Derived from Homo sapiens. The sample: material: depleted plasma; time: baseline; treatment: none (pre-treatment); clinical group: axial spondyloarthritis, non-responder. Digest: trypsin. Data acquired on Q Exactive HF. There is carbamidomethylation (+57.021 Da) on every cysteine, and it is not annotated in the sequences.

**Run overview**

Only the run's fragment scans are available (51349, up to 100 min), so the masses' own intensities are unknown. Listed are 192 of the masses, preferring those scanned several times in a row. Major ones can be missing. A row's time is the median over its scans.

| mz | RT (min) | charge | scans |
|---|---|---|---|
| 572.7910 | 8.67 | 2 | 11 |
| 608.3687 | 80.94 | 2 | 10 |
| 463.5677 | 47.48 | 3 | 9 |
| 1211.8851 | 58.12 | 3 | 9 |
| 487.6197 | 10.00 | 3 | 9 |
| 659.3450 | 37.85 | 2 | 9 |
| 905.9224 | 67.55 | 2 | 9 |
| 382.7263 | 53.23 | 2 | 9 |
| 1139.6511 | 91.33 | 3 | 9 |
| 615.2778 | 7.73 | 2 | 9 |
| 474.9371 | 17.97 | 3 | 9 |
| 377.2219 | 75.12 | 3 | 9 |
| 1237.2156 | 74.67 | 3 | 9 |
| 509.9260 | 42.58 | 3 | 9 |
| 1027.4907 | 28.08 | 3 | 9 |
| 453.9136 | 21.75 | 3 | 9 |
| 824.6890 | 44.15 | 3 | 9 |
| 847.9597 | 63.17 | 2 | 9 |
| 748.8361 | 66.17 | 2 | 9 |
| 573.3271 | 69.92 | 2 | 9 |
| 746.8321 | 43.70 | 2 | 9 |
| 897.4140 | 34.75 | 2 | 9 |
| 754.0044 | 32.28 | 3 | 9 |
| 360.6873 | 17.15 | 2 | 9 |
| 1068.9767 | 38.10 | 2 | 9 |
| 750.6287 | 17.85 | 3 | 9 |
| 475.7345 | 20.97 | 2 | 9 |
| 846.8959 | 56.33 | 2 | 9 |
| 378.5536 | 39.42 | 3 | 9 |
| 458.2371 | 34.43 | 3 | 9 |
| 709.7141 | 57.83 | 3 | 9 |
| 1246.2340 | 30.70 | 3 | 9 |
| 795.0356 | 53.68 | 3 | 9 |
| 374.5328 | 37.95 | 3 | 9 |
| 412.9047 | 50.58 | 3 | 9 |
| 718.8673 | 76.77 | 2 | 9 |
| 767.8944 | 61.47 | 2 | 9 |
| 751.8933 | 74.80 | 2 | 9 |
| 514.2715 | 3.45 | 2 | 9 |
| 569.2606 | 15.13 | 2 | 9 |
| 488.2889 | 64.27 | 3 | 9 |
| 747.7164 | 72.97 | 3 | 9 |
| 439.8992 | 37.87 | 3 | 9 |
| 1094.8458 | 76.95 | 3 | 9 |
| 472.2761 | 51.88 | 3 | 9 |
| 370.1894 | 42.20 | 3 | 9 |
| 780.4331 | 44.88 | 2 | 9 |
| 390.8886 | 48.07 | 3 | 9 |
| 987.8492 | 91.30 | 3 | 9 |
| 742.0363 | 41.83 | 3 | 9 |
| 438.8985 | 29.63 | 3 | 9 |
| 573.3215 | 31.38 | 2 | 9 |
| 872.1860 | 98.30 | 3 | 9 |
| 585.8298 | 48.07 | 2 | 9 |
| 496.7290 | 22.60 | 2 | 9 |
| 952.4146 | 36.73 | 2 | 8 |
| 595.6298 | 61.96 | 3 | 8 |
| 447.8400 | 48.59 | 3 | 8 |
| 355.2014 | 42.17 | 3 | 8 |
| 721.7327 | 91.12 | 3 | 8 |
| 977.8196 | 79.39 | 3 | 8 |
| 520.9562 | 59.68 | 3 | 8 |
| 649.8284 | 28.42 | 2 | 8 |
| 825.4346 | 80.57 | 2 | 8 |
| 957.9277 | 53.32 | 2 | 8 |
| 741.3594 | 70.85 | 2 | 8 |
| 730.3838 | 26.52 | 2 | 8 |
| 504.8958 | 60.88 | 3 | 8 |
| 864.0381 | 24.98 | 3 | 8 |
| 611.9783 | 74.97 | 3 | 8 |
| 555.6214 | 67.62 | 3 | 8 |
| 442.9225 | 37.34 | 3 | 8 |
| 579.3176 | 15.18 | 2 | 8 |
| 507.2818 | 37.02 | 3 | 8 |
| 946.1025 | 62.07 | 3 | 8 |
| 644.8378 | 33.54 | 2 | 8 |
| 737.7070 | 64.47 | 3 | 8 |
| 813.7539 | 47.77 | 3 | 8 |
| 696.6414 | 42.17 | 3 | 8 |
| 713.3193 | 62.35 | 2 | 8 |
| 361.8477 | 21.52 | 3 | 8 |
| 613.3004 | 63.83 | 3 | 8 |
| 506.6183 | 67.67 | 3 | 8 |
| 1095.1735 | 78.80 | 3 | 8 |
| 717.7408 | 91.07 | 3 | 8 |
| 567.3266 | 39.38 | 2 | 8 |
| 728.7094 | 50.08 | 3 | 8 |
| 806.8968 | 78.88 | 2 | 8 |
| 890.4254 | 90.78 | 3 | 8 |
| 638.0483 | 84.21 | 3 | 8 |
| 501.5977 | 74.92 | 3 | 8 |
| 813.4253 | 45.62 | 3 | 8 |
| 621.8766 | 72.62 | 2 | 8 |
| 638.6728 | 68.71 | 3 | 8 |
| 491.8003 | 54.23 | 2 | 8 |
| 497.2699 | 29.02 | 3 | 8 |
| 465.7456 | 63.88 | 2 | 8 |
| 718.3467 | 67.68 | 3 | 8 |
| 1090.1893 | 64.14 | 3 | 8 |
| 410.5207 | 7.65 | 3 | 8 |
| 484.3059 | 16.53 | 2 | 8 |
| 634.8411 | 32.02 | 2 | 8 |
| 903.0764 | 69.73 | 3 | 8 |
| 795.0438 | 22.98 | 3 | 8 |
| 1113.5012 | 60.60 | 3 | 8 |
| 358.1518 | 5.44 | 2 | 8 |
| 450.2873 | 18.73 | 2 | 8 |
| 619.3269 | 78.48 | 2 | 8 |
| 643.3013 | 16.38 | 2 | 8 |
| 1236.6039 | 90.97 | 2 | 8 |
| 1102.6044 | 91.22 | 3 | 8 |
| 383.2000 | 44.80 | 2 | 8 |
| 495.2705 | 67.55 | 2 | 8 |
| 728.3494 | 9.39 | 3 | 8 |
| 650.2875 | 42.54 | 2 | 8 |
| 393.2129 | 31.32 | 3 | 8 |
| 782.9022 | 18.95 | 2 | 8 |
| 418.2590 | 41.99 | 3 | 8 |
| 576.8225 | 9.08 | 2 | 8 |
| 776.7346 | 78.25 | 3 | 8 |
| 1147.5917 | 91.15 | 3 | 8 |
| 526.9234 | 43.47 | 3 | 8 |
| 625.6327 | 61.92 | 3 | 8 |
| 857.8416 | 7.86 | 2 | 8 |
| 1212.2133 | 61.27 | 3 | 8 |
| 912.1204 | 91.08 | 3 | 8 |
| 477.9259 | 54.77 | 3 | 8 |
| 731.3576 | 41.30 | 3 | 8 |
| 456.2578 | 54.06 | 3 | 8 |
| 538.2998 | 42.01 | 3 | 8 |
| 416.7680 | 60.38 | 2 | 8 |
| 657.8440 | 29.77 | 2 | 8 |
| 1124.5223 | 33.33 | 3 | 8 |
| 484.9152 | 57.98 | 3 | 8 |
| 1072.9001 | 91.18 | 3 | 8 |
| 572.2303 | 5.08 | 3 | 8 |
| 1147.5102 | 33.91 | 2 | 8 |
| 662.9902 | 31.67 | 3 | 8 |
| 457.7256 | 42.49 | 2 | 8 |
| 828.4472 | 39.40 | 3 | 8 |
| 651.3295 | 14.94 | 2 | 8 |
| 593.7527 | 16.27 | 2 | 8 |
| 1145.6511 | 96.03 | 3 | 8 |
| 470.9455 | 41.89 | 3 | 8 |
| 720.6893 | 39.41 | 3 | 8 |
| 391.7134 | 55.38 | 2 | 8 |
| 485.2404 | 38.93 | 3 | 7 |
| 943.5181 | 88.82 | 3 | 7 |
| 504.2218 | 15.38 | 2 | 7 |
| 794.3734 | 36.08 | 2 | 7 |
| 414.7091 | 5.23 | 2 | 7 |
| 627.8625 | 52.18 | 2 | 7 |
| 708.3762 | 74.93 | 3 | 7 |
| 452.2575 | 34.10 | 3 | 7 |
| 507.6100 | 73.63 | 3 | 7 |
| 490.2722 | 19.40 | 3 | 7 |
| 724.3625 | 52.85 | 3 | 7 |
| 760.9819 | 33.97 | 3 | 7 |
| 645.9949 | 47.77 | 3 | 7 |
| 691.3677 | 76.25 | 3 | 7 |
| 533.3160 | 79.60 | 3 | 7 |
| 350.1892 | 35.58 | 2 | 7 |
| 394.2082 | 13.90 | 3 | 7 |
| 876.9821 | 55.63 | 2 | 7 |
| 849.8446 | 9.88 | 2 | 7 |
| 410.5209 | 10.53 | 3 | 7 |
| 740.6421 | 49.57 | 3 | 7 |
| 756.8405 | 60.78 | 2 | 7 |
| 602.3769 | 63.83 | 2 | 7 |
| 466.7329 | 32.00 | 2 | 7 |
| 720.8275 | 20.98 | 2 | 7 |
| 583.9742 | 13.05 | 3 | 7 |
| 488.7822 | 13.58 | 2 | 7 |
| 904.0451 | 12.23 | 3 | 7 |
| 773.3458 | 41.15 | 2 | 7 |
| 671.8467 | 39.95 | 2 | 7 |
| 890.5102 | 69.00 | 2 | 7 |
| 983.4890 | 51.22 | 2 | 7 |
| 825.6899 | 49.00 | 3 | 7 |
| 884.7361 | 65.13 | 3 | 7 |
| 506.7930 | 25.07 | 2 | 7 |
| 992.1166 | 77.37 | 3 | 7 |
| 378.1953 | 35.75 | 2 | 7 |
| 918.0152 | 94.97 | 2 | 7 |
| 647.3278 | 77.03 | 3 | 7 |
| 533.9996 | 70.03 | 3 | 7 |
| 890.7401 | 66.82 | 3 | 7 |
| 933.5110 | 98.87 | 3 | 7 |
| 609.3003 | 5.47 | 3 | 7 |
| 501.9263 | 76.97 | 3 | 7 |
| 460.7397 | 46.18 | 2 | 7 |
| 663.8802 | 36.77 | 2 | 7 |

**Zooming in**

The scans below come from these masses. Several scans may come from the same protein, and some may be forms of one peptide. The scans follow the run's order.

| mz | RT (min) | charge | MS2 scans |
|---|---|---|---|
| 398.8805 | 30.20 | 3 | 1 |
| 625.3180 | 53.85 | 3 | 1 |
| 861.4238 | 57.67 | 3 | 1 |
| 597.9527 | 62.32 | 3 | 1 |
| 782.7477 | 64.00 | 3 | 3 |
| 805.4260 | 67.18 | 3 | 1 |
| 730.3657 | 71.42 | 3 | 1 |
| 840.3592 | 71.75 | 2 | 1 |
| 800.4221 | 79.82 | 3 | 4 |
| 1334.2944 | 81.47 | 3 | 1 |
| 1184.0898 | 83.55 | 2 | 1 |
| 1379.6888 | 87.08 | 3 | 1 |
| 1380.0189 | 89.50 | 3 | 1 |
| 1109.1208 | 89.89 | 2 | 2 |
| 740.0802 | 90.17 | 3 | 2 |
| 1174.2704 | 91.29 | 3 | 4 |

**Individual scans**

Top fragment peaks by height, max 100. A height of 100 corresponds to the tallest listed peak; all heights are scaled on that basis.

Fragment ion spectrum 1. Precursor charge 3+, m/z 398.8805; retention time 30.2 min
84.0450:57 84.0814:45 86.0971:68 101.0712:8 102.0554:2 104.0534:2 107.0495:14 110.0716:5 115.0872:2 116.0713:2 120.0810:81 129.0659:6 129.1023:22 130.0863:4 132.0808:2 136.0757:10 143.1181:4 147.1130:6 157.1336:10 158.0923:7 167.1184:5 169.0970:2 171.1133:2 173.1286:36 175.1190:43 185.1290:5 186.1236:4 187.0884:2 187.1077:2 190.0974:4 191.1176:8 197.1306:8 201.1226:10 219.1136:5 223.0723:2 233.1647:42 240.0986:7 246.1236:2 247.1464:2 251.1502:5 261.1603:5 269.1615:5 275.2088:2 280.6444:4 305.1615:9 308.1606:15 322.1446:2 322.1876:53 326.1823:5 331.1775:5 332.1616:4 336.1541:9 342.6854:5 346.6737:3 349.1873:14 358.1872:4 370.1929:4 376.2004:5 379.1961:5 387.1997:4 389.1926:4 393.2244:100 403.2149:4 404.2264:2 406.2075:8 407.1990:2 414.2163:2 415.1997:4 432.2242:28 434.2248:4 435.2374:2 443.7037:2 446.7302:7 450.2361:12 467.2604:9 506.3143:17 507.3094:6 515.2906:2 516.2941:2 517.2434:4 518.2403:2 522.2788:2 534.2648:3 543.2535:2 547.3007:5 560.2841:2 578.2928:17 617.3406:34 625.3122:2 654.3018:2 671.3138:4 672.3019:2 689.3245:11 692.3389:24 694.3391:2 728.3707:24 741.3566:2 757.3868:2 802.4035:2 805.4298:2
Proposed peptides:
  KGYTQQ(-nh3)LAFR [leaning, 75%]
  other [doubtful, 25%]
Fragment annotation: y1 175.1190, y2 322.1876, y3 393.2244, y5 617.3406, b2 186.1236, b3 349.1873, b4 450.2361, b5 578.2928, b6 689.3245, b7 802.4035, y1-NH3 158.0923, y2-NH3 305.1615, y3-NH3 376.2004, y6-NH3 728.3707, b2-NH3 169.0970, b3-H2O 331.1775, b3-NH3 332.1616, b4-H2O 432.2242, b5-H2O 560.2841, b5-H2O++ 280.6444, b6-H2O 671.3138, b6-NH3 672.3019, internal-LA-CO 157.1336, internal-LA 185.1290, internal-AF-CO 191.1176, internal-AF 219.1136, internal-QQ(-nh3) 240.0986, imm Q-NH3 84.0450, imm K-NH3 84.0814, imm L/I 86.0971, imm Q 101.0712, imm F 120.0810, imm Y 136.0757

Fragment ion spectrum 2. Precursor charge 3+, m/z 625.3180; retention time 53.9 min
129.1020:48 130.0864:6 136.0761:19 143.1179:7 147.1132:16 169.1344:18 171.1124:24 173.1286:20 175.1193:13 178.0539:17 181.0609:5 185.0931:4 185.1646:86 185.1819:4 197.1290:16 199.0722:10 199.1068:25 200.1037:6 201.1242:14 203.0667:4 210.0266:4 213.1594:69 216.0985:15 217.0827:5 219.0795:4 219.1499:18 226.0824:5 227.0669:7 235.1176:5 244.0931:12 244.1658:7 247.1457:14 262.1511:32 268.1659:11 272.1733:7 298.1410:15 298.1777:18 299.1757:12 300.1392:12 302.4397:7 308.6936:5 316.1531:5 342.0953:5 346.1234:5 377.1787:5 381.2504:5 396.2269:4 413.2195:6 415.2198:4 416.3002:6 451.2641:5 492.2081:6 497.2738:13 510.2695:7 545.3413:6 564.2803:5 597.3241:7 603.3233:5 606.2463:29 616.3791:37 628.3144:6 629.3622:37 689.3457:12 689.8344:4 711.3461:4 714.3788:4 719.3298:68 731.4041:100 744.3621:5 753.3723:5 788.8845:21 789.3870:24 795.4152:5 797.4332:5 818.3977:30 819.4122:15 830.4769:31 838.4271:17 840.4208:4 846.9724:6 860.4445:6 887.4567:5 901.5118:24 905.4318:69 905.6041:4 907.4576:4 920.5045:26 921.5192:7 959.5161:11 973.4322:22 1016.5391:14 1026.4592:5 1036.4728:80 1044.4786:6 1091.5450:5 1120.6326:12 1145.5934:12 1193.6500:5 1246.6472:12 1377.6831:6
Proposed peptides:
  TPVAQMTEDAVDAERLK [confident, 99%]
Fragment annotation: y1 147.1132, y3 416.3002, y4 545.3413, y5 616.3791, y5++ 308.6936, y6 731.4041, y7 830.4769, y8 901.5118, y8++ 451.2641, y9 1016.5391, y10 1145.5934, y11 1246.6472, y12 1377.6831, y12++ 689.3457, y13++ 753.3723, y14++ 788.8845, y15++ 838.4271, b2 199.1068, b3 298.1777, b5 497.2738, b6 628.3144, b9 973.4322, b10 1044.4786, y1-H2O 129.1020, y1-NH3 130.0864, y6-NH3 714.3788, y10-H2O++ 564.2803, y13-H2O++ 744.3621, b7-H2O 711.3461, b10-H2O 1026.4592, a2 171.1124, internal-PVA 268.1659, internal-TED 346.1234, internal-PVAQ 396.2269, y14++ 13C 789.3870

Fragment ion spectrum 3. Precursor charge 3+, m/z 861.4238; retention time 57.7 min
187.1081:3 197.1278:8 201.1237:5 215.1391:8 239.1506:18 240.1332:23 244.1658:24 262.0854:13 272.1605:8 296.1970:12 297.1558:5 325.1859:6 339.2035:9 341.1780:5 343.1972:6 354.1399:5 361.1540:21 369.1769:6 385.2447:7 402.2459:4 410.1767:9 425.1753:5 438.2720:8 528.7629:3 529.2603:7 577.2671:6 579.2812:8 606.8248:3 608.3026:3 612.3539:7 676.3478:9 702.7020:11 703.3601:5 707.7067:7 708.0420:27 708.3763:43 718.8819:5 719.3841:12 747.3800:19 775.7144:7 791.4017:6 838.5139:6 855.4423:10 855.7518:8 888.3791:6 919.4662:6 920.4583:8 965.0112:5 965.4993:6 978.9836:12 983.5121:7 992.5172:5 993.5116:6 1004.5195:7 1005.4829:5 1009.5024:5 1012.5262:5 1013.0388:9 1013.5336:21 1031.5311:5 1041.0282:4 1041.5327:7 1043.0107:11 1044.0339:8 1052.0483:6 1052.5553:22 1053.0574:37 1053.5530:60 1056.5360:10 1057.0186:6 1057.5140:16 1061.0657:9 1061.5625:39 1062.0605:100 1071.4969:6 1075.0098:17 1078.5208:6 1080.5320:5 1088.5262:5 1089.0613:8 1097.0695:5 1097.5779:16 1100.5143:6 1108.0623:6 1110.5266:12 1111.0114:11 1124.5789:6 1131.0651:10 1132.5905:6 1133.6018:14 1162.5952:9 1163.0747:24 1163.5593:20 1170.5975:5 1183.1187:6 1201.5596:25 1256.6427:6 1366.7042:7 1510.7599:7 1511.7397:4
Proposed peptides:
  Q(deam)KPDGVFQEDAPVIHQ(deam)EM(ox)IGGLR [tentative, 40%]
  QKPDGVFQEDAPVIHQ(deam)EM(ox)IGGLR isolated at M+1 [doubtful, 35%]
  other [doubtful, 25%]
Fragment annotation for the leading candidate: y4 402.2459, y7 791.4017, y8 920.4583, y9 1057.5140, y9++ 529.2603, y10 1170.5975, y12 1366.7042, y13++ 719.3841, y17++ 978.9836, y19++ 1057.0186, y21++ 1163.0747, y21+++ 775.7144, y9-CH4SO 993.5116, y21-CH4SO++ 1131.0651, b2-H2O 240.1332, b6-H2O 608.3026, b20-H2O++ 1110.5266, b20-NH3++ 1111.0114, prec-NH3+++ 855.7518

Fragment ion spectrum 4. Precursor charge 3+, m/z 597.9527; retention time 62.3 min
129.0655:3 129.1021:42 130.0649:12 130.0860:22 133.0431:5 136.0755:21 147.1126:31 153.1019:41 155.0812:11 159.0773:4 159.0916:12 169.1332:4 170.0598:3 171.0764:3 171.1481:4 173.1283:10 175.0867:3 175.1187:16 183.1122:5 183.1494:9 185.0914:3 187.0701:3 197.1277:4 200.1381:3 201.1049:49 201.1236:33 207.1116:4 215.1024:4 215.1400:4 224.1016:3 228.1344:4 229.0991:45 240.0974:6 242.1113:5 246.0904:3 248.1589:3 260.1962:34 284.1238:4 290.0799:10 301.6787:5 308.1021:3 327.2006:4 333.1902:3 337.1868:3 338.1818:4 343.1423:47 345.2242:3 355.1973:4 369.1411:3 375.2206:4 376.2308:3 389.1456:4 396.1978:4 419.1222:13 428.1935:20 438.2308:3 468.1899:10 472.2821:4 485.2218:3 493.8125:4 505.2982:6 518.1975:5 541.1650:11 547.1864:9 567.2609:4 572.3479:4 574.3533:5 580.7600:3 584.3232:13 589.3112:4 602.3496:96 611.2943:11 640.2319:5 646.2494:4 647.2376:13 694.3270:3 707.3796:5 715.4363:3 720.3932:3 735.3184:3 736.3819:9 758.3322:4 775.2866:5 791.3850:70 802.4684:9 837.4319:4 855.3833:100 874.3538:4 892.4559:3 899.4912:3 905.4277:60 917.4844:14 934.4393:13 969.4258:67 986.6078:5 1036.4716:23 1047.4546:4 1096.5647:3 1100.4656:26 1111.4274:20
Proposed peptides:
  DICEEQVN(deam)SLPGSITK isolated at M+1 [fairly confident, 90%]
Fragment annotation: y1 147.1126, y2 248.1589, y5 505.2982, y6 602.3496, y6++ 301.6787, y7 715.4363, y8 802.4684, y9 917.4844, b3 389.1456, b4 518.1975, b5 647.2376, b6 775.2866, b7 874.3538, y1-H2O 129.1021, y1-NH3 130.0860, y9-H2O 899.4912, a2 201.1236, imm C(cam) 133.0431

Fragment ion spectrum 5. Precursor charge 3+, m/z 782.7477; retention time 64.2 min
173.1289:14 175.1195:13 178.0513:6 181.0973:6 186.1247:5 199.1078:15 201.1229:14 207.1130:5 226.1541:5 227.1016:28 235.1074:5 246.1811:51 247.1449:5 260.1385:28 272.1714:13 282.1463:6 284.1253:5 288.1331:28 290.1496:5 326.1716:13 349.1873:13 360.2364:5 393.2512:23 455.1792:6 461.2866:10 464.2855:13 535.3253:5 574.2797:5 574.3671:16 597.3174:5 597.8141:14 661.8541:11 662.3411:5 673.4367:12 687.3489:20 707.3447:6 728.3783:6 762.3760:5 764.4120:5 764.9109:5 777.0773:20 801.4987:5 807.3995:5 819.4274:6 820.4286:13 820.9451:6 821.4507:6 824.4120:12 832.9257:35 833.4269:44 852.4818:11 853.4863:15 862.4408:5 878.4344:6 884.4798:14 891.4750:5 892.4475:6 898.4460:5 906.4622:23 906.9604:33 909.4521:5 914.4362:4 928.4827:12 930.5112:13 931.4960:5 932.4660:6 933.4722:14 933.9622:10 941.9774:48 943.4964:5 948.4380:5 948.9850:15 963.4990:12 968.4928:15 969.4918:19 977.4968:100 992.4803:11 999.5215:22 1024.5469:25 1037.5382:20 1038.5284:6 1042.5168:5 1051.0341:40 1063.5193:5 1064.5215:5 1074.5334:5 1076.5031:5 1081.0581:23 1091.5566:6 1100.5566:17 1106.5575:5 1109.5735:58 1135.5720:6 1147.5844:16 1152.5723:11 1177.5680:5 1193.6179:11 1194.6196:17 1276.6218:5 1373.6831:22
Proposed peptides:
  KGYTQ(deam)QLAFRQPSSAFAAFVK [leaning, 80%]
  KGYTQQ(deam)LAFRQPSSAFAAFVK [doubtful, 15%]
Fragment annotation for the leading candidate: y2 246.1811, y3 393.2512, y4 464.2855, y5 535.3253, y10 1024.5469, y13++ 728.3783, y16++ 884.4798, y17++ 948.9850, y18++ 999.5215, y19++ 1081.0581, y20++ 1109.5735, b2 186.1247, b3 349.1873, b6 707.3447, b7 820.4286, b9 1038.5284, b10 1194.6196, b10++ 597.8141, b11++ 661.8541, b15++ 832.9257, b16++ 906.4622, b17++ 941.9774, b18++ 977.4968, b19++ 1051.0341, b20++ 1100.5566, y11-NH3 1135.5720, b15-NH3++ 824.4120, b17-NH3++ 933.4722, b18-H2O++ 968.4928, b19-NH3++ 1042.5168, b20-H2O++ 1091.5566, prec-NH3+++ 777.0773, internal-FV 247.1449, internal-AFA 290.1496, b15++ 13C 833.4269, b16++ 13C 906.9604

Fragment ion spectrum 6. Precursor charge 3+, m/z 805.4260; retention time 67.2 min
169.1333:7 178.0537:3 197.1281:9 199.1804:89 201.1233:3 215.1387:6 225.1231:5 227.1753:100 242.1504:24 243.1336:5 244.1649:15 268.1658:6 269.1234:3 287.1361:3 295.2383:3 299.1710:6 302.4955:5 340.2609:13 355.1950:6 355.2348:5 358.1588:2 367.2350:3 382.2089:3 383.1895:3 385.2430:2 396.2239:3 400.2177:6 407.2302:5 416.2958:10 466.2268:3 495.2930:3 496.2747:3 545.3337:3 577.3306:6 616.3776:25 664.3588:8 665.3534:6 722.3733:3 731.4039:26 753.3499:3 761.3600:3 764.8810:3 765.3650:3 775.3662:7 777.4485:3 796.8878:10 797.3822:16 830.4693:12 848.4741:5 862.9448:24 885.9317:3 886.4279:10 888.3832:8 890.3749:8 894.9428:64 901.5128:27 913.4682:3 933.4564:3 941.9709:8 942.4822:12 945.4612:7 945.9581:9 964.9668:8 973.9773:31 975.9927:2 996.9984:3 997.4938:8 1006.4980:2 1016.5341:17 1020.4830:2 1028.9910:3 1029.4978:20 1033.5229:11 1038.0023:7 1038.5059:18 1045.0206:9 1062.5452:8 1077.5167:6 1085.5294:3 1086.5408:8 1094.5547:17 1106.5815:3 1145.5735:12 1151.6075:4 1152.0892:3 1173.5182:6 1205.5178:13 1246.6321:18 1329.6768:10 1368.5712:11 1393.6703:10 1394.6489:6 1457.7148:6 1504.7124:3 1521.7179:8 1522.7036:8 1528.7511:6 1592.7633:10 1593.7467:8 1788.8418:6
Compared with scan 2, this peptide measures about 540.32 Da heavier. Recurring here: that scan's y4, y5, y6, y7, y8, y9, y10 and y11.
Proposed peptides:
  ILLQGTPVAQM(ox)TEDAVDAERLK [confident, 99%]
Fragment annotation: y3 416.2958, y4 545.3337, y5 616.3776, y6 731.4039, y7 830.4693, y8 901.5128, y9 1016.5341, y10 1145.5735, y11 1246.6321, y12 1393.6703, y13 1521.7179, y13++ 761.3600, y14 1592.7633, y14++ 796.8878, y16++ 894.9428, y17++ 945.4612, y18++ 973.9773, y19++ 1038.0023, y20++ 1094.5547, b2 227.1753, b3 340.2609, y7-NH3++ 407.2302, y13-CH4SO 1457.7148, y13-NH3 1504.7124, y14-CH4SO 1528.7511, y14-CH4SO++ 764.8810, y16-CH4SO++ 862.9448, y16-H2O++ 885.9317, y16-NH3++ 886.4279, y17-CH4SO++ 913.4682, y18-H2O++ 964.9668, y19-H2O++ 1028.9910, y19-NH3++ 1029.4978, y20-CH4SO++ 1062.5452, y20-H2O++ 1085.5294, b11-NH3 1151.6075, a2 199.1804, internal-PV-CO 169.1333, internal-PV 197.1281, internal-LQ 242.1504, internal-PVA 268.1658, internal-QGT-H2O 269.1234, internal-QGT 287.1361, internal-LQG 299.1710, internal-GTPV 355.1950, internal-LLQ 355.2348, internal-PVAQ 396.2239, internal-LQGT 400.2177, y14++ 13C 797.3822, y17++ 13C 945.9581

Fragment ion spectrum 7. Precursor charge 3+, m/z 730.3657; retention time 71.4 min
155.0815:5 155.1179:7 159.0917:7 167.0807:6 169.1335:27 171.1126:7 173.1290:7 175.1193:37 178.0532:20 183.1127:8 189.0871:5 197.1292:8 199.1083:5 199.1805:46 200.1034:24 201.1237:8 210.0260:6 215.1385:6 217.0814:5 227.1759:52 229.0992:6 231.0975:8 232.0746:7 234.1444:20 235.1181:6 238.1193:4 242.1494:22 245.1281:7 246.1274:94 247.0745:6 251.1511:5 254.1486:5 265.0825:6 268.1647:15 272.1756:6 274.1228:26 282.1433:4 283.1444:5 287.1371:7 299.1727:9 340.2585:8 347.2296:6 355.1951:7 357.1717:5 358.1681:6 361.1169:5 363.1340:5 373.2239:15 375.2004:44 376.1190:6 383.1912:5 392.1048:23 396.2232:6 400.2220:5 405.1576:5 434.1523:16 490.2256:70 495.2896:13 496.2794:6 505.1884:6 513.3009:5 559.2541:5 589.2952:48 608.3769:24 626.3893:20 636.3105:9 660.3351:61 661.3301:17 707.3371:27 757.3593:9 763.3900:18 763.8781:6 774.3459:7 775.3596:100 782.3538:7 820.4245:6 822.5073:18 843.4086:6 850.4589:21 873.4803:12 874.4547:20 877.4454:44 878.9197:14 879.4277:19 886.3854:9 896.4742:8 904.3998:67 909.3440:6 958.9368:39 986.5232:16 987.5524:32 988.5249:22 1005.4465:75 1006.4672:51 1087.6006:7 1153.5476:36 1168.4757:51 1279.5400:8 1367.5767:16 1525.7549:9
Compared with scan 6, the neutral mass is about 225.18 Da lighter. Shared peaks include scan 6's b2 and b3. Moved by the same mass, divided by the ion's charge: scan 6's y12 to 1168.4757 (y10 here), y14 to 1367.5767 (y12 here), y16++ to 782.3538 (y14++ here).
Proposed peptides:
  ILLQGTPVAQM(diox)TEDAVDAER [fairly confident, 90%]
Fragment annotation: y1 175.1193, y3 375.2004, y4 490.2256, y5 589.2952, y6 660.3351, y7 775.3596, y8 904.3998, y9 1005.4465, y10 1168.4757, y12 1367.5767, y14++ 782.3538, b2 227.1759, b3 340.2585, b6 626.3893, b8 822.5073, y2-NH3 287.1371, y3-NH3 358.1681, y7-H2O 757.3593, y8-H2O 886.3854, b6-H2O 608.3769, a2 199.1805, internal-PV-CO 169.1335, internal-VA 171.1126, internal-PV 197.1292, internal-TP 199.1083, internal-AQ 200.1034, internal-TE 231.0975, internal-LQ 242.1494, internal-PVA 268.1647, internal-LQG 299.1727, internal-AQM(diox) 363.1340, internal-PVAQ 396.2232, internal-LQGT 400.2220, internal-PVAQM(diox) 559.2541

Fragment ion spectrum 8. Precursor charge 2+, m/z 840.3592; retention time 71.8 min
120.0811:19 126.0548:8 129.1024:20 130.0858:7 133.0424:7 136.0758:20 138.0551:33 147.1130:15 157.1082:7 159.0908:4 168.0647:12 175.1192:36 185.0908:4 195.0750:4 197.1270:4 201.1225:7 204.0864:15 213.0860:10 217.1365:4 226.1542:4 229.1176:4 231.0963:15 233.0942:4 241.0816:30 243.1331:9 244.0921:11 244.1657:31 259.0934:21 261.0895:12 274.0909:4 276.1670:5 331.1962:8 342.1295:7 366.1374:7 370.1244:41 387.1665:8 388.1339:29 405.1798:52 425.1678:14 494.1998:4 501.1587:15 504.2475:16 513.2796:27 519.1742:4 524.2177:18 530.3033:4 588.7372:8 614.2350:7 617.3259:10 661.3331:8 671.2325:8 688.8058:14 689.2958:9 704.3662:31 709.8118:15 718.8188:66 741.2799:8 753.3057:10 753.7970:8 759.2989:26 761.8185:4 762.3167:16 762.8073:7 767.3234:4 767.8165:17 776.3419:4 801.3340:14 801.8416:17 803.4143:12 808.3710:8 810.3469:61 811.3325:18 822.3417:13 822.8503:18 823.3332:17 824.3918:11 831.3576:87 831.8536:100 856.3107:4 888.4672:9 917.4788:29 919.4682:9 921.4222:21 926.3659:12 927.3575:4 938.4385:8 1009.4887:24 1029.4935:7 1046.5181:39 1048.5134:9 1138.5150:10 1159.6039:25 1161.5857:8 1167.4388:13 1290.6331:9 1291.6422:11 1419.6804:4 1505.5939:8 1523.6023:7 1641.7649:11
Proposed peptides:
  AGDFLEANYMNLQR with a calcium ion in place of two protons (+37.947 Da); the site is not settled [fairly confident, 90%]
Fragment annotation: y1 175.1192, y4 530.3033, y5 661.3331, y7 938.4385, y8 1009.4887, y9++ 588.7372, y11++ 718.8188, y12++ 776.3419, b3 244.0921, b5 504.2475, b6 671.2325, b8 856.3107, b13 1505.5939, y1-H2O 157.1082, y4-NH3 513.2796, y7-NH3 921.4222, y11-H2O++ 709.8118, y12-H2O++ 767.3234, y12-NH3++ 767.8165, prec-H2O++ 831.3576, prec-NH3++ 831.8536, imm F 120.0811, imm Y 136.0758

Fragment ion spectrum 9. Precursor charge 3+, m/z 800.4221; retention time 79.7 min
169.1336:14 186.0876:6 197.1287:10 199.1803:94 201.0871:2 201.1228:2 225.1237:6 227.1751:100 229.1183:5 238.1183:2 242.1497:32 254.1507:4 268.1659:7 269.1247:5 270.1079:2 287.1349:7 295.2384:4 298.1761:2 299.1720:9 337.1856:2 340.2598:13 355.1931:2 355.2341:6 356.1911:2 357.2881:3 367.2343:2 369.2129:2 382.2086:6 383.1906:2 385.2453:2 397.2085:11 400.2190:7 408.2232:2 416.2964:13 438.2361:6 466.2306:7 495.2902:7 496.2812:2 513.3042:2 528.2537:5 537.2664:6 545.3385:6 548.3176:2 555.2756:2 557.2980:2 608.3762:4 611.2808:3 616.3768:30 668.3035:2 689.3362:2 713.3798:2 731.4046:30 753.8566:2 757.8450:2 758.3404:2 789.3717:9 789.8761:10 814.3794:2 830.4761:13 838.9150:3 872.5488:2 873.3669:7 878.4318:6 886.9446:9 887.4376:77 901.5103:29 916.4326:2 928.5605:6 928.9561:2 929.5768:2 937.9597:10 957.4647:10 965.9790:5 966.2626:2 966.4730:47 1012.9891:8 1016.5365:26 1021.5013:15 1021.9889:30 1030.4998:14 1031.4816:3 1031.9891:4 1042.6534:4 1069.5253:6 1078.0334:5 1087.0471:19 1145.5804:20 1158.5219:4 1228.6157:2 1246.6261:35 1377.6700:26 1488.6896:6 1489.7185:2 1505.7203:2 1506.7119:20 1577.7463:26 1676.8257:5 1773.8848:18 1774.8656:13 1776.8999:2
Relative to scan 6, this peptide measures about 15.01 Da lighter. Recurring here: that scan's y4, y5, y6, y7, y8, y9, y10 and y11. Shifted by that mass, divided by the ion's charge: scan 6's y13 to 1506.7119, y13++ to 753.8566, y14 to 1577.7463, y14++ to 789.3717, y16++ to 887.4376.
Proposed peptides:
  ILLQGTPVAQ(deam)MTEDAVDAERLK [confident, 99%]
Fragment annotation: y3 416.2964, y4 545.3385, y5 616.3768, y6 731.4046, y7 830.4761, y8 901.5103, y9 1016.5365, y10 1145.5804, y11 1246.6261, y12 1377.6700, y12++ 689.3362, y13 1506.7119, y13++ 753.8566, y14 1577.7463, y14++ 789.3717, y15 1676.8257, y15++ 838.9150, y16 1773.8848, y16++ 887.4376, y17++ 937.9597, y18++ 966.4730, y19++ 1030.4998, y20++ 1087.0471, b2 227.1751, b3 340.2598, y11-H2O 1228.6157, y13-H2O 1488.6896, y16-H2O++ 878.4318, y17-H2O++ 928.9561, y18-H2O++ 957.4647, y19-H2O++ 1021.5013, y19-NH3++ 1021.9889, y20-H2O++ 1078.0334, b6-H2O 608.3762, a2 199.1803, internal-PV-CO 169.1336, internal-QG 186.0876, internal-PV 197.1287, internal-AQ(deam) 201.0871, internal-LQ 242.1497, internal-PVA 268.1659, internal-QGT-H2O 269.1247, internal-QGT 287.1349, internal-TPV 298.1761, internal-LQG 299.1720, internal-LLQ 355.2341, internal-TPVA 369.2129, internal-PVAQ(deam) 397.2085, internal-LQGT 400.2190, y14++ 13C 789.8761

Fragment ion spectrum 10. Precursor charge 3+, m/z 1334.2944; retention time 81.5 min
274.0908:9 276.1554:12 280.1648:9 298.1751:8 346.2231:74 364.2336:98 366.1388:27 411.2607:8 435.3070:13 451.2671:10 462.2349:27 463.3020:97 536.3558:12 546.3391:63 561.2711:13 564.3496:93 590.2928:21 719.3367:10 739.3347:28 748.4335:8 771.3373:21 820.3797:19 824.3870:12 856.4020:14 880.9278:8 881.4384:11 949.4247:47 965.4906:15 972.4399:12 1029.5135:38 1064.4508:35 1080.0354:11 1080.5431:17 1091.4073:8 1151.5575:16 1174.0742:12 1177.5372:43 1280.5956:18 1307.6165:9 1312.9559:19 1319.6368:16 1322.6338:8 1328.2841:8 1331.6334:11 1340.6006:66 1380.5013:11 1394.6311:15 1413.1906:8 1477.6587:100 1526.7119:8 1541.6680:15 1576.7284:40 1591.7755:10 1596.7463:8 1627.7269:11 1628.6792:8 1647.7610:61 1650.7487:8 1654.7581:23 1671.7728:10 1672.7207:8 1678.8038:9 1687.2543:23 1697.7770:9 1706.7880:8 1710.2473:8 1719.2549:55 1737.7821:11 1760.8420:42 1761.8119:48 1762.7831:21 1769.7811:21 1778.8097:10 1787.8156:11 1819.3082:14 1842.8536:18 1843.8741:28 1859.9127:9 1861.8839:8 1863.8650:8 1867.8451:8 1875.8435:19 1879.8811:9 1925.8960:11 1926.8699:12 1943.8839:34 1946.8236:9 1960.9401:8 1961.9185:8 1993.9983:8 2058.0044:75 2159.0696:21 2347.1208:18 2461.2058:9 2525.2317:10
Proposed peptides:
  HLIVTPSGCGEQ(deam)NM(ox)IGMTPTVIAVHYLDETEQWEK [fairly confident, 95%]
Fragment annotation: y2 276.1554, y3 462.2349, y4 590.2928, y5 719.3367, y6 820.3797, y7 949.4247, y8 1064.4508, y9 1177.5372, y10 1340.6006, y11 1477.6587, y11++ 739.3347, y12 1576.7284, y13 1647.7610, y13++ 824.3870, y14 1760.8420, y14++ 880.9278, y15 1859.9127, y16 1960.9401, y17 2058.0044, y17++ 1029.5135, y18 2159.0696, y18++ 1080.0354, y20 2347.1208, y20++ 1174.0742, y30++ 1719.2549, y31++ 1769.7811, y32++ 1819.3082, b3 364.2336, b4 463.3020, b5 564.3496, b7 748.4335, b9 965.4906, b11 1151.5575, b12 1280.5956, b13 1394.6311, b14 1541.6680, b14++ 771.3373, b15 1654.7581, b16++ 856.4020, b18 1943.8839, b18++ 972.4399, b28++ 1526.7119, y30-H2O++ 1710.2473, y31-CH4SO++ 1737.7821, b3-H2O 346.2231, b5-H2O 546.3391, b17-CH4SO 1778.8097, b25-NH3++ 1322.6338, b31-NH3++ 1697.7770, b32-NH3++ 1761.8119, a4 435.3070, a5 536.3558, prec-CH4SO+++ 1312.9559, prec-H2O+++ 1328.2841, internal-VTP-H2O 280.1648, internal-VTP 298.1751, internal-IVTP 411.2607, y18++ 13C 1080.5431

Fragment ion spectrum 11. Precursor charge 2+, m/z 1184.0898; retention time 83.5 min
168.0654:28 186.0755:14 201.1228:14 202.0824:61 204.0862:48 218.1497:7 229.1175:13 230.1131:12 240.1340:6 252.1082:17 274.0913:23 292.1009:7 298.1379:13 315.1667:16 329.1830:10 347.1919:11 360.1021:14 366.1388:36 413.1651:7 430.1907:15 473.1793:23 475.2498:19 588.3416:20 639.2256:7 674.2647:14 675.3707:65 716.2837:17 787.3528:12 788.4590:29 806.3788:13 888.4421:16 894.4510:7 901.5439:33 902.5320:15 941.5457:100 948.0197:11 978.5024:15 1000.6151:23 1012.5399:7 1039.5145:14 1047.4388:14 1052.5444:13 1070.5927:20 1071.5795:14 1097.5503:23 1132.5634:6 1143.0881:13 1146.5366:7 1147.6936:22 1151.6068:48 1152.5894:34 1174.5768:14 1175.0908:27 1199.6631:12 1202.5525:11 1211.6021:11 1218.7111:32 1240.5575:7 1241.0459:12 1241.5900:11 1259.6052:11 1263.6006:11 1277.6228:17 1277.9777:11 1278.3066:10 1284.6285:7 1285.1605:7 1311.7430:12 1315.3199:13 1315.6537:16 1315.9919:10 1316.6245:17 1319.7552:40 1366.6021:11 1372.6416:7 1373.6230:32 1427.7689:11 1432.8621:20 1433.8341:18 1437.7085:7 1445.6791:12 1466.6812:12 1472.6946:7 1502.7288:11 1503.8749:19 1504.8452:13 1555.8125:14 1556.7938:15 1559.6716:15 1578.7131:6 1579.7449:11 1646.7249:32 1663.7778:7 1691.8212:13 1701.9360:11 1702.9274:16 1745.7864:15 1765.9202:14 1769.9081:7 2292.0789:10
Proposed peptides:
  N(deam)NNEKDM(ox)ALTAFVLISLQEAK isolated at M+1 [doubtful, 20%]
  NN(deam)NEKDM(ox)ALTAFVLISLQEAK isolated at M+1 [doubtful, 10%]
  other [leaning, 70%]
Fragment annotation for the leading candidate: y2 218.1497, y3 347.1919, y4 475.2498, y5 588.3416, y6 675.3707, y7 788.4590, y8 901.5439, y9 1000.6151, y10 1147.6936, y11 1218.7111, y12 1319.7552, y13 1432.8621, y14 1503.8749, y16 1765.9202, b6 716.2837, b9 1047.4388, b12 1366.6021, b15 1691.8212, y2-NH3 201.1228, y3-H2O 329.1830, y16-CH4SO 1701.9360, a2 202.0824, prec-CH4SO++ 1151.6068, prec-H2O++ 1174.5768, prec-NH3++ 1175.0908, y16-CH4SO 13C 1702.9274

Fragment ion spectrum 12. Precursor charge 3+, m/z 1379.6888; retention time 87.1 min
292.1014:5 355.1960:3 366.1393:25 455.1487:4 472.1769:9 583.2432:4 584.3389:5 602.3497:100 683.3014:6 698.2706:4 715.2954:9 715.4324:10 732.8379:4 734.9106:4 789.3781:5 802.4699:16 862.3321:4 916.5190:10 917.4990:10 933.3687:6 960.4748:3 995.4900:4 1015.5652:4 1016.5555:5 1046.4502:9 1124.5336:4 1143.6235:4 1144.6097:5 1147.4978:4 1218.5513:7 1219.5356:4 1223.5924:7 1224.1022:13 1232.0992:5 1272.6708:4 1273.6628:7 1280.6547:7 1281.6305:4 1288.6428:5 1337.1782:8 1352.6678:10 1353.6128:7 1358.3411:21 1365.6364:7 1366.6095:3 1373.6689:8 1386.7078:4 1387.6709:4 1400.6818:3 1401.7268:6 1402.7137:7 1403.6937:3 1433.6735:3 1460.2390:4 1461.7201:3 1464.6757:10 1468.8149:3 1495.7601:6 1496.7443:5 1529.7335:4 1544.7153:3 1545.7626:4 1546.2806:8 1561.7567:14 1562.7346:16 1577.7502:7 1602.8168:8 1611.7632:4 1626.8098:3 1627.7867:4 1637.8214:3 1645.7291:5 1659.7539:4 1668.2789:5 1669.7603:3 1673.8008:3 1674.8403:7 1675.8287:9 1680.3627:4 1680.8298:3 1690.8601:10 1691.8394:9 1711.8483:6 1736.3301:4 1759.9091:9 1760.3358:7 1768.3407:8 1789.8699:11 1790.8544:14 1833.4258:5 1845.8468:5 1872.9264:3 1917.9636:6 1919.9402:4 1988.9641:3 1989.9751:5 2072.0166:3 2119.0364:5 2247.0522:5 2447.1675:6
Proposed peptides:
  NNNEKDM(ox)ALTAFVLISLQEAKDICEEQVN(deam)SLPGSITK [tentative, 40%]
  NNNEKDM(ox)ALTAFVLISLQ(deam)EAKDICEEQVNSLPGSITK [doubtful, 30%]
  NNNEKDM(ox)ALTAFVLISLQEAKDICEEQ(deam)VNSLPGSITK [doubtful, 5%]
  other [doubtful, 25%]
Fragment annotation for the leading candidate: y6 602.3497, y7 715.4324, y8 802.4699, y9 917.4990, y10 1016.5555, y11 1144.6097, y12 1273.6628, y13 1402.7137, y14 1562.7346, y15 1675.8287, y16 1790.8544, y18 1989.9751, y18++ 995.4900, y19 2119.0364, y20 2247.0522, y22 2447.1675, y22++ 1224.1022, y23++ 1280.6547, y24++ 1337.1782, y25++ 1386.7078, y26++ 1460.2390, y27++ 1495.7601, y28++ 1546.2806, y29++ 1602.8168, y31++ 1711.8483, y33++ 1833.4258, b4 472.1769, b6 715.2954, b7 862.3321, b8 933.3687, b9 1046.4502, b10 1147.4978, b11 1218.5513, b12 1365.6364, b12++ 683.3014, b13 1464.6757, b13++ 732.8379, b14 1577.7502, b14++ 789.3781, b15 1690.8601, b29++ 1668.2789, b31++ 1768.3407, y6-H2O 584.3389, y14-H2O 1544.7153, b4-NH3 455.1487, b5-NH3 583.2432, b6-NH3 698.2706, b13-CH4SO 1400.6818, b15-NH3 1673.8008, b17-H2O 1872.9264, b29-NH3++ 1659.7539, prec-CH4SO+++ 1358.3411, prec-H2O+++ 1373.6689, internal-SLPG 355.1960

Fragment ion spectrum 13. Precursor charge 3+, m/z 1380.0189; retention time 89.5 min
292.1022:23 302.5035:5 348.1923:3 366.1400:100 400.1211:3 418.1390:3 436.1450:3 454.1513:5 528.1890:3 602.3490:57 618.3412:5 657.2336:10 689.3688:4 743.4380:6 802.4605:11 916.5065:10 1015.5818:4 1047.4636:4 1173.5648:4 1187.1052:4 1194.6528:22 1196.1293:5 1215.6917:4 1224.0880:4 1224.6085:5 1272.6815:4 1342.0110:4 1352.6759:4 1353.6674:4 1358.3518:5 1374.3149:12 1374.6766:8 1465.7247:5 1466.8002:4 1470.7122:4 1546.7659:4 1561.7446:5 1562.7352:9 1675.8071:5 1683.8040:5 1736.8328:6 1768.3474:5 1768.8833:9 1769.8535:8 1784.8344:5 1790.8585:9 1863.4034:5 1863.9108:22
Proposed peptides:
  NNNEKDM(ox)ALTAFVLISLQEAKDICEEQ(deam)VNSLPGSITK isolated at M+1 [tentative, 50%]
  NNNEKDM(ox)ALTAFVLISLQ(deam)EAKDICEEQVNSLPGSITK isolated at M+1 [doubtful, 10%]
  other [tentative, 40%]
Fragment annotation for the leading candidate: y6 602.3490, y8 802.4605, y9 916.5065, y10 1015.5818, y14 1562.7352, y15 1675.8071, y16 1790.8585, y22++ 1224.0880, b27++ 1561.7446, b31++ 1768.3474, prec-CH4SO+++ 1358.3518

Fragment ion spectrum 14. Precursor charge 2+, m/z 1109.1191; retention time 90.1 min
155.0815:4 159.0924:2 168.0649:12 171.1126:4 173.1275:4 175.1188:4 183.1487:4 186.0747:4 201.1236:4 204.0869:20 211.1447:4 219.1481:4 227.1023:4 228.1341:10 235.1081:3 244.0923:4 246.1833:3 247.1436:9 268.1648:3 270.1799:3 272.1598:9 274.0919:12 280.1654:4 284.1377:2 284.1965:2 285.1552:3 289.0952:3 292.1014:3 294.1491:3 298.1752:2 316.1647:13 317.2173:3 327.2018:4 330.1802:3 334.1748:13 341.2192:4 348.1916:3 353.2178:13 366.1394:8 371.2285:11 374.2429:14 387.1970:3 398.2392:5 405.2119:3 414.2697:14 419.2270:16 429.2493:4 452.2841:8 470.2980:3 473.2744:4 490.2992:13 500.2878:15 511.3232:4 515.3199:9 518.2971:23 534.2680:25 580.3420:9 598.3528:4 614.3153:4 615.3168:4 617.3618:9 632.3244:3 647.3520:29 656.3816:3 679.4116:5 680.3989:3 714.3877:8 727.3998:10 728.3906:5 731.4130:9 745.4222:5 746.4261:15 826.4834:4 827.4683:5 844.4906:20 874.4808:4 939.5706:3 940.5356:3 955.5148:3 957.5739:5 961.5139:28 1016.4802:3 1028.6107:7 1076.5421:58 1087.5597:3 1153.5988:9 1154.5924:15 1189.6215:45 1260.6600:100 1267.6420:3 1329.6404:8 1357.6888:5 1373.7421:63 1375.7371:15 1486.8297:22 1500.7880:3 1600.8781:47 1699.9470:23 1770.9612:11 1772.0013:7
Proposed peptides:
  VFSLAVNLIAIDSQVLCGAVK [confident, 99%]
Fragment annotation: y2 246.1833, y3 317.2173, y4 374.2429, y5 534.2680, y6 647.3520, y7 746.4261, y8 874.4808, y9 961.5139, y10 1076.5421, y11 1189.6215, y12 1260.6600, y13 1373.7421, y14 1486.8297, y15 1600.8781, y16 1699.9470, y17 1770.9612, b2 247.1436, b3 334.1748, b5 518.2971, b6 617.3618, b7 731.4130, b8 844.4906, b9 957.5739, b10 1028.6107, b3-H2O 316.1647, b4-H2O 429.2493, b5-H2O 500.2878, b7-NH3 714.3877, b8-H2O 826.4834, b8-NH3 827.4683, b9-H2O 939.5706, b9-NH3 940.5356, a2 219.1481, a5 490.2992, internal-AV 171.1126, internal-SL-CO 173.1275, internal-SL 201.1236, internal-NL 228.1341, internal-FS 235.1081, internal-SLA 272.1598, internal-LAV 284.1965, internal-AVN 285.1552, internal-CGA 289.0952, internal-VNL 327.2018, internal-FSL-H2O 330.1802, internal-NLI 341.2192, internal-FSL 348.1916, internal-SLAV 371.2285, internal-LAVN 398.2392, internal-FSLA 419.2270

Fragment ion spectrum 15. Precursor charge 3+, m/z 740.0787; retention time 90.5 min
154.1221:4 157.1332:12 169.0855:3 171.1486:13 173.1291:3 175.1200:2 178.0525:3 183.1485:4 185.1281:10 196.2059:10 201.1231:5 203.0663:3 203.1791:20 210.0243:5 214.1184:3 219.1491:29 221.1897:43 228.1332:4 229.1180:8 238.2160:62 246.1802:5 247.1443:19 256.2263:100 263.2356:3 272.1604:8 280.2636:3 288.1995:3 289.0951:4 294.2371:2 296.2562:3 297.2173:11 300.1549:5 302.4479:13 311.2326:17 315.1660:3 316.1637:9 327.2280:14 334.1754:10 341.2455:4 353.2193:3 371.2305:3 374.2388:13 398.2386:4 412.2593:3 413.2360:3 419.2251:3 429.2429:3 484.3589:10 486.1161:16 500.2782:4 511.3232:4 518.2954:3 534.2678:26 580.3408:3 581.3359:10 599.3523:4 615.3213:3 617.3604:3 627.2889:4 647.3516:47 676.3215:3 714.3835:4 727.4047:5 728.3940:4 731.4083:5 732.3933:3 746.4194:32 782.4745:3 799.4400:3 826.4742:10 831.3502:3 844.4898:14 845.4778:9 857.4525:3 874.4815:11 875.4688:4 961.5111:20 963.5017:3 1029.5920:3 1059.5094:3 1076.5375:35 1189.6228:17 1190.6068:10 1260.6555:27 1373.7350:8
Proposed peptides:
  VFSLAVNLIAIDSQVLCGAVK isolated at M+1 [tentative, 45%]
  VFSLAVN(deam)LIAIDSQVLCGAVK [tentative, 40%]
  other [doubtful, 15%]
Fragment annotation for the leading candidate: y2 246.1802, y4 374.2388, y5 534.2678, y6 647.3516, y7 746.4194, y8 874.4815, y9 961.5111, y10 1076.5375, y11 1189.6228, y12 1260.6555, y13 1373.7350, b2 247.1443, b3 334.1754, b5 518.2954, b6 617.3604, b7 731.4083, b8 844.4898, y8-NH3 857.4525, y10-NH3 1059.5094, b3-H2O 316.1637, b6-H2O 599.3523, b7-NH3 714.3835, b8-H2O 826.4742, a2 219.1491, internal-LA-CO 157.1332, internal-SL-CO 173.1291, internal-LA 185.1281, internal-SL 201.1231, internal-DS 203.0663, internal-VN 214.1184, internal-NL 228.1332, internal-ID 229.1180, internal-SLA 272.1604, internal-CGA 289.0951, internal-AID 300.1549, internal-SQV 315.1660, internal-SLAV 371.2305, internal-LAVN 398.2386, internal-IAID 413.2360, internal-FSLA 419.2251

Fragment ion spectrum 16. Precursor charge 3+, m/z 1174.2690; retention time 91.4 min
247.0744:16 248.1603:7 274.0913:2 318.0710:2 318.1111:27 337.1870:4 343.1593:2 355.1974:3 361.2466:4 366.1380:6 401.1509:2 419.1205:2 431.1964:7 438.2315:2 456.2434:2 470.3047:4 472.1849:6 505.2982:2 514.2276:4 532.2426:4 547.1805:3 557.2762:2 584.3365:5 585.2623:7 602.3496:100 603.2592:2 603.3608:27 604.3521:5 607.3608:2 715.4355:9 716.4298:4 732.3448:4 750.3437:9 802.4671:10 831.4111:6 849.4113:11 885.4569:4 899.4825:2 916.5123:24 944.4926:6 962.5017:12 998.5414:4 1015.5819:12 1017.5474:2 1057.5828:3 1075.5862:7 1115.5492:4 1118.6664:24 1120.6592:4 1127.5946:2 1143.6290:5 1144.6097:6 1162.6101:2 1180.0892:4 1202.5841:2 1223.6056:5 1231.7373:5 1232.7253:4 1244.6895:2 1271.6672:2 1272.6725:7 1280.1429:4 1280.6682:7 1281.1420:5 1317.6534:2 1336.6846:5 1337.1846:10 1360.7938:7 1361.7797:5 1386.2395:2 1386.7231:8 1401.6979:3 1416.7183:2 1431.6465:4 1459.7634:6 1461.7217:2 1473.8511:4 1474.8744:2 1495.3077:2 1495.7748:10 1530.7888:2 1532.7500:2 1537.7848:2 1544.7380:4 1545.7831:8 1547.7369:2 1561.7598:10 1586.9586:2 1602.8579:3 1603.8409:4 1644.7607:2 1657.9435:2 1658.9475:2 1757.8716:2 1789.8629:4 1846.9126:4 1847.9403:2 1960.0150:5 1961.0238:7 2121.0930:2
Proposed peptides:
  DMALTAFVLISLQEAKDICEEQVNSLPGSITK [confident, 99%]
Fragment annotation: y2 248.1603, y3 361.2466, y5 505.2982, y6 602.3496, y7 715.4355, y8 802.4671, y9 916.5123, y10 1015.5819, y11 1143.6290, y12 1272.6725, y13 1401.6979, y14 1561.7598, y16 1789.8629, y21++ 1180.0892, y22++ 1223.6056, y23++ 1280.1429, y24++ 1336.6846, y25++ 1386.2395, y26++ 1459.7634, y27++ 1495.3077, y28++ 1545.7831, b2 247.0744, b3 318.1111, b4 431.1964, b5 532.2426, b7 750.3437, b8 849.4113, b9 962.5017, b10 1075.5862, b11 1162.6101, b15 1603.8409, b18 1960.0150, y6-H2O 584.3365, y9-NH3 899.4825, y10-NH3 998.5414, y14-NH3 1544.7380, b5-H2O 514.2276, b6-H2O 585.2623, b7-H2O 732.3448, b8-H2O 831.4111, b9-H2O 944.4926, b10-H2O 1057.5828, b11-H2O 1144.6097, b13-NH3 1386.7231, internal-SLPG 355.1974, internal-CEE 419.1205, internal-PGSIT 456.2434, internal-CEEQ 547.1805, y24++ 13C 1337.1846, b18 13C 1961.0238

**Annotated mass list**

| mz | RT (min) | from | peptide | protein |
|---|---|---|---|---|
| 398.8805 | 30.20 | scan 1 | KGYTQQ(-nh3)LAFR (uncertain) | C3, if the peptide is right |
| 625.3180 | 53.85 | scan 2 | TPVAQMTEDAVDAERLK | C3 |
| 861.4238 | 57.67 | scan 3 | Q(deam)KPDGVFQEDAPVIHQ(deam)EM(ox)IGGLR (only a guess) | C3, if the peptide is right |
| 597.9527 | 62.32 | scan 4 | DICEEQVN(deam)SLPGSITK isolated at M+1 | C3 |
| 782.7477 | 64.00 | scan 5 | KGYTQ(deam)QLAFRQPSSAFAAFVK (site uncertain) | C3 |
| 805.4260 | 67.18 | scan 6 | ILLQGTPVAQM(ox)TEDAVDAERLK | C3 |
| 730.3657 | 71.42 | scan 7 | ILLQGTPVAQM(diox)TEDAVDAER | C3 |
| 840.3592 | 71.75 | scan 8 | AGDFLEANYMNLQR with a calcium ion in place of two protons (+37.947 Da) (unlocalised) | C3 |
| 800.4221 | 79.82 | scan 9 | ILLQGTPVAQ(deam)MTEDAVDAERLK | C3 |
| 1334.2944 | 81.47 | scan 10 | HLIVTPSGCGEQ(deam)NM(ox)IGMTPTVIAVHYLDETEQWEK | C3 |
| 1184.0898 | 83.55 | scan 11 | N(deam)NNEKDM(ox)ALTAFVLISLQEAK isolated at M+1 (only a guess) | C3, if the peptide is right |
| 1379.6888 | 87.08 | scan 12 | NNNEKDM(ox)ALTAFVLISLQEAKDICEEQVN(deam)SLPGSITK (only a guess) | C3, if the peptide is right |
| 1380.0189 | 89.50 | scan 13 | NNNEKDM(ox)ALTAFVLISLQEAKDICEEQ(deam)VNSLPGSITK isolated at M+1 (only a guess) | C3, if the peptide is right |
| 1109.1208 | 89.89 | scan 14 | VFSLAVNLIAIDSQVLCGAVK | C3 |
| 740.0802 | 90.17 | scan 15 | VFSLAVNLIAIDSQVLCGAVK isolated at M+1 (uncertain) | C3 |
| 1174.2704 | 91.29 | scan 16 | DMALTAFVLISLQEAKDICEEQVNSLPGSITK | C3 |

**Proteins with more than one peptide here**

- Scans 2, 4, 5, 6, 7, 8, 9, 10, 14, 15 and 16: 9 peptides of Complement C3 (C3, P01024). These scans cover residues 980-1036, 1051-1071, 1085-1105 and 1140-1185 of its 1663 residues. Scans 1, 3, 11, 12 and 13 may belong here too.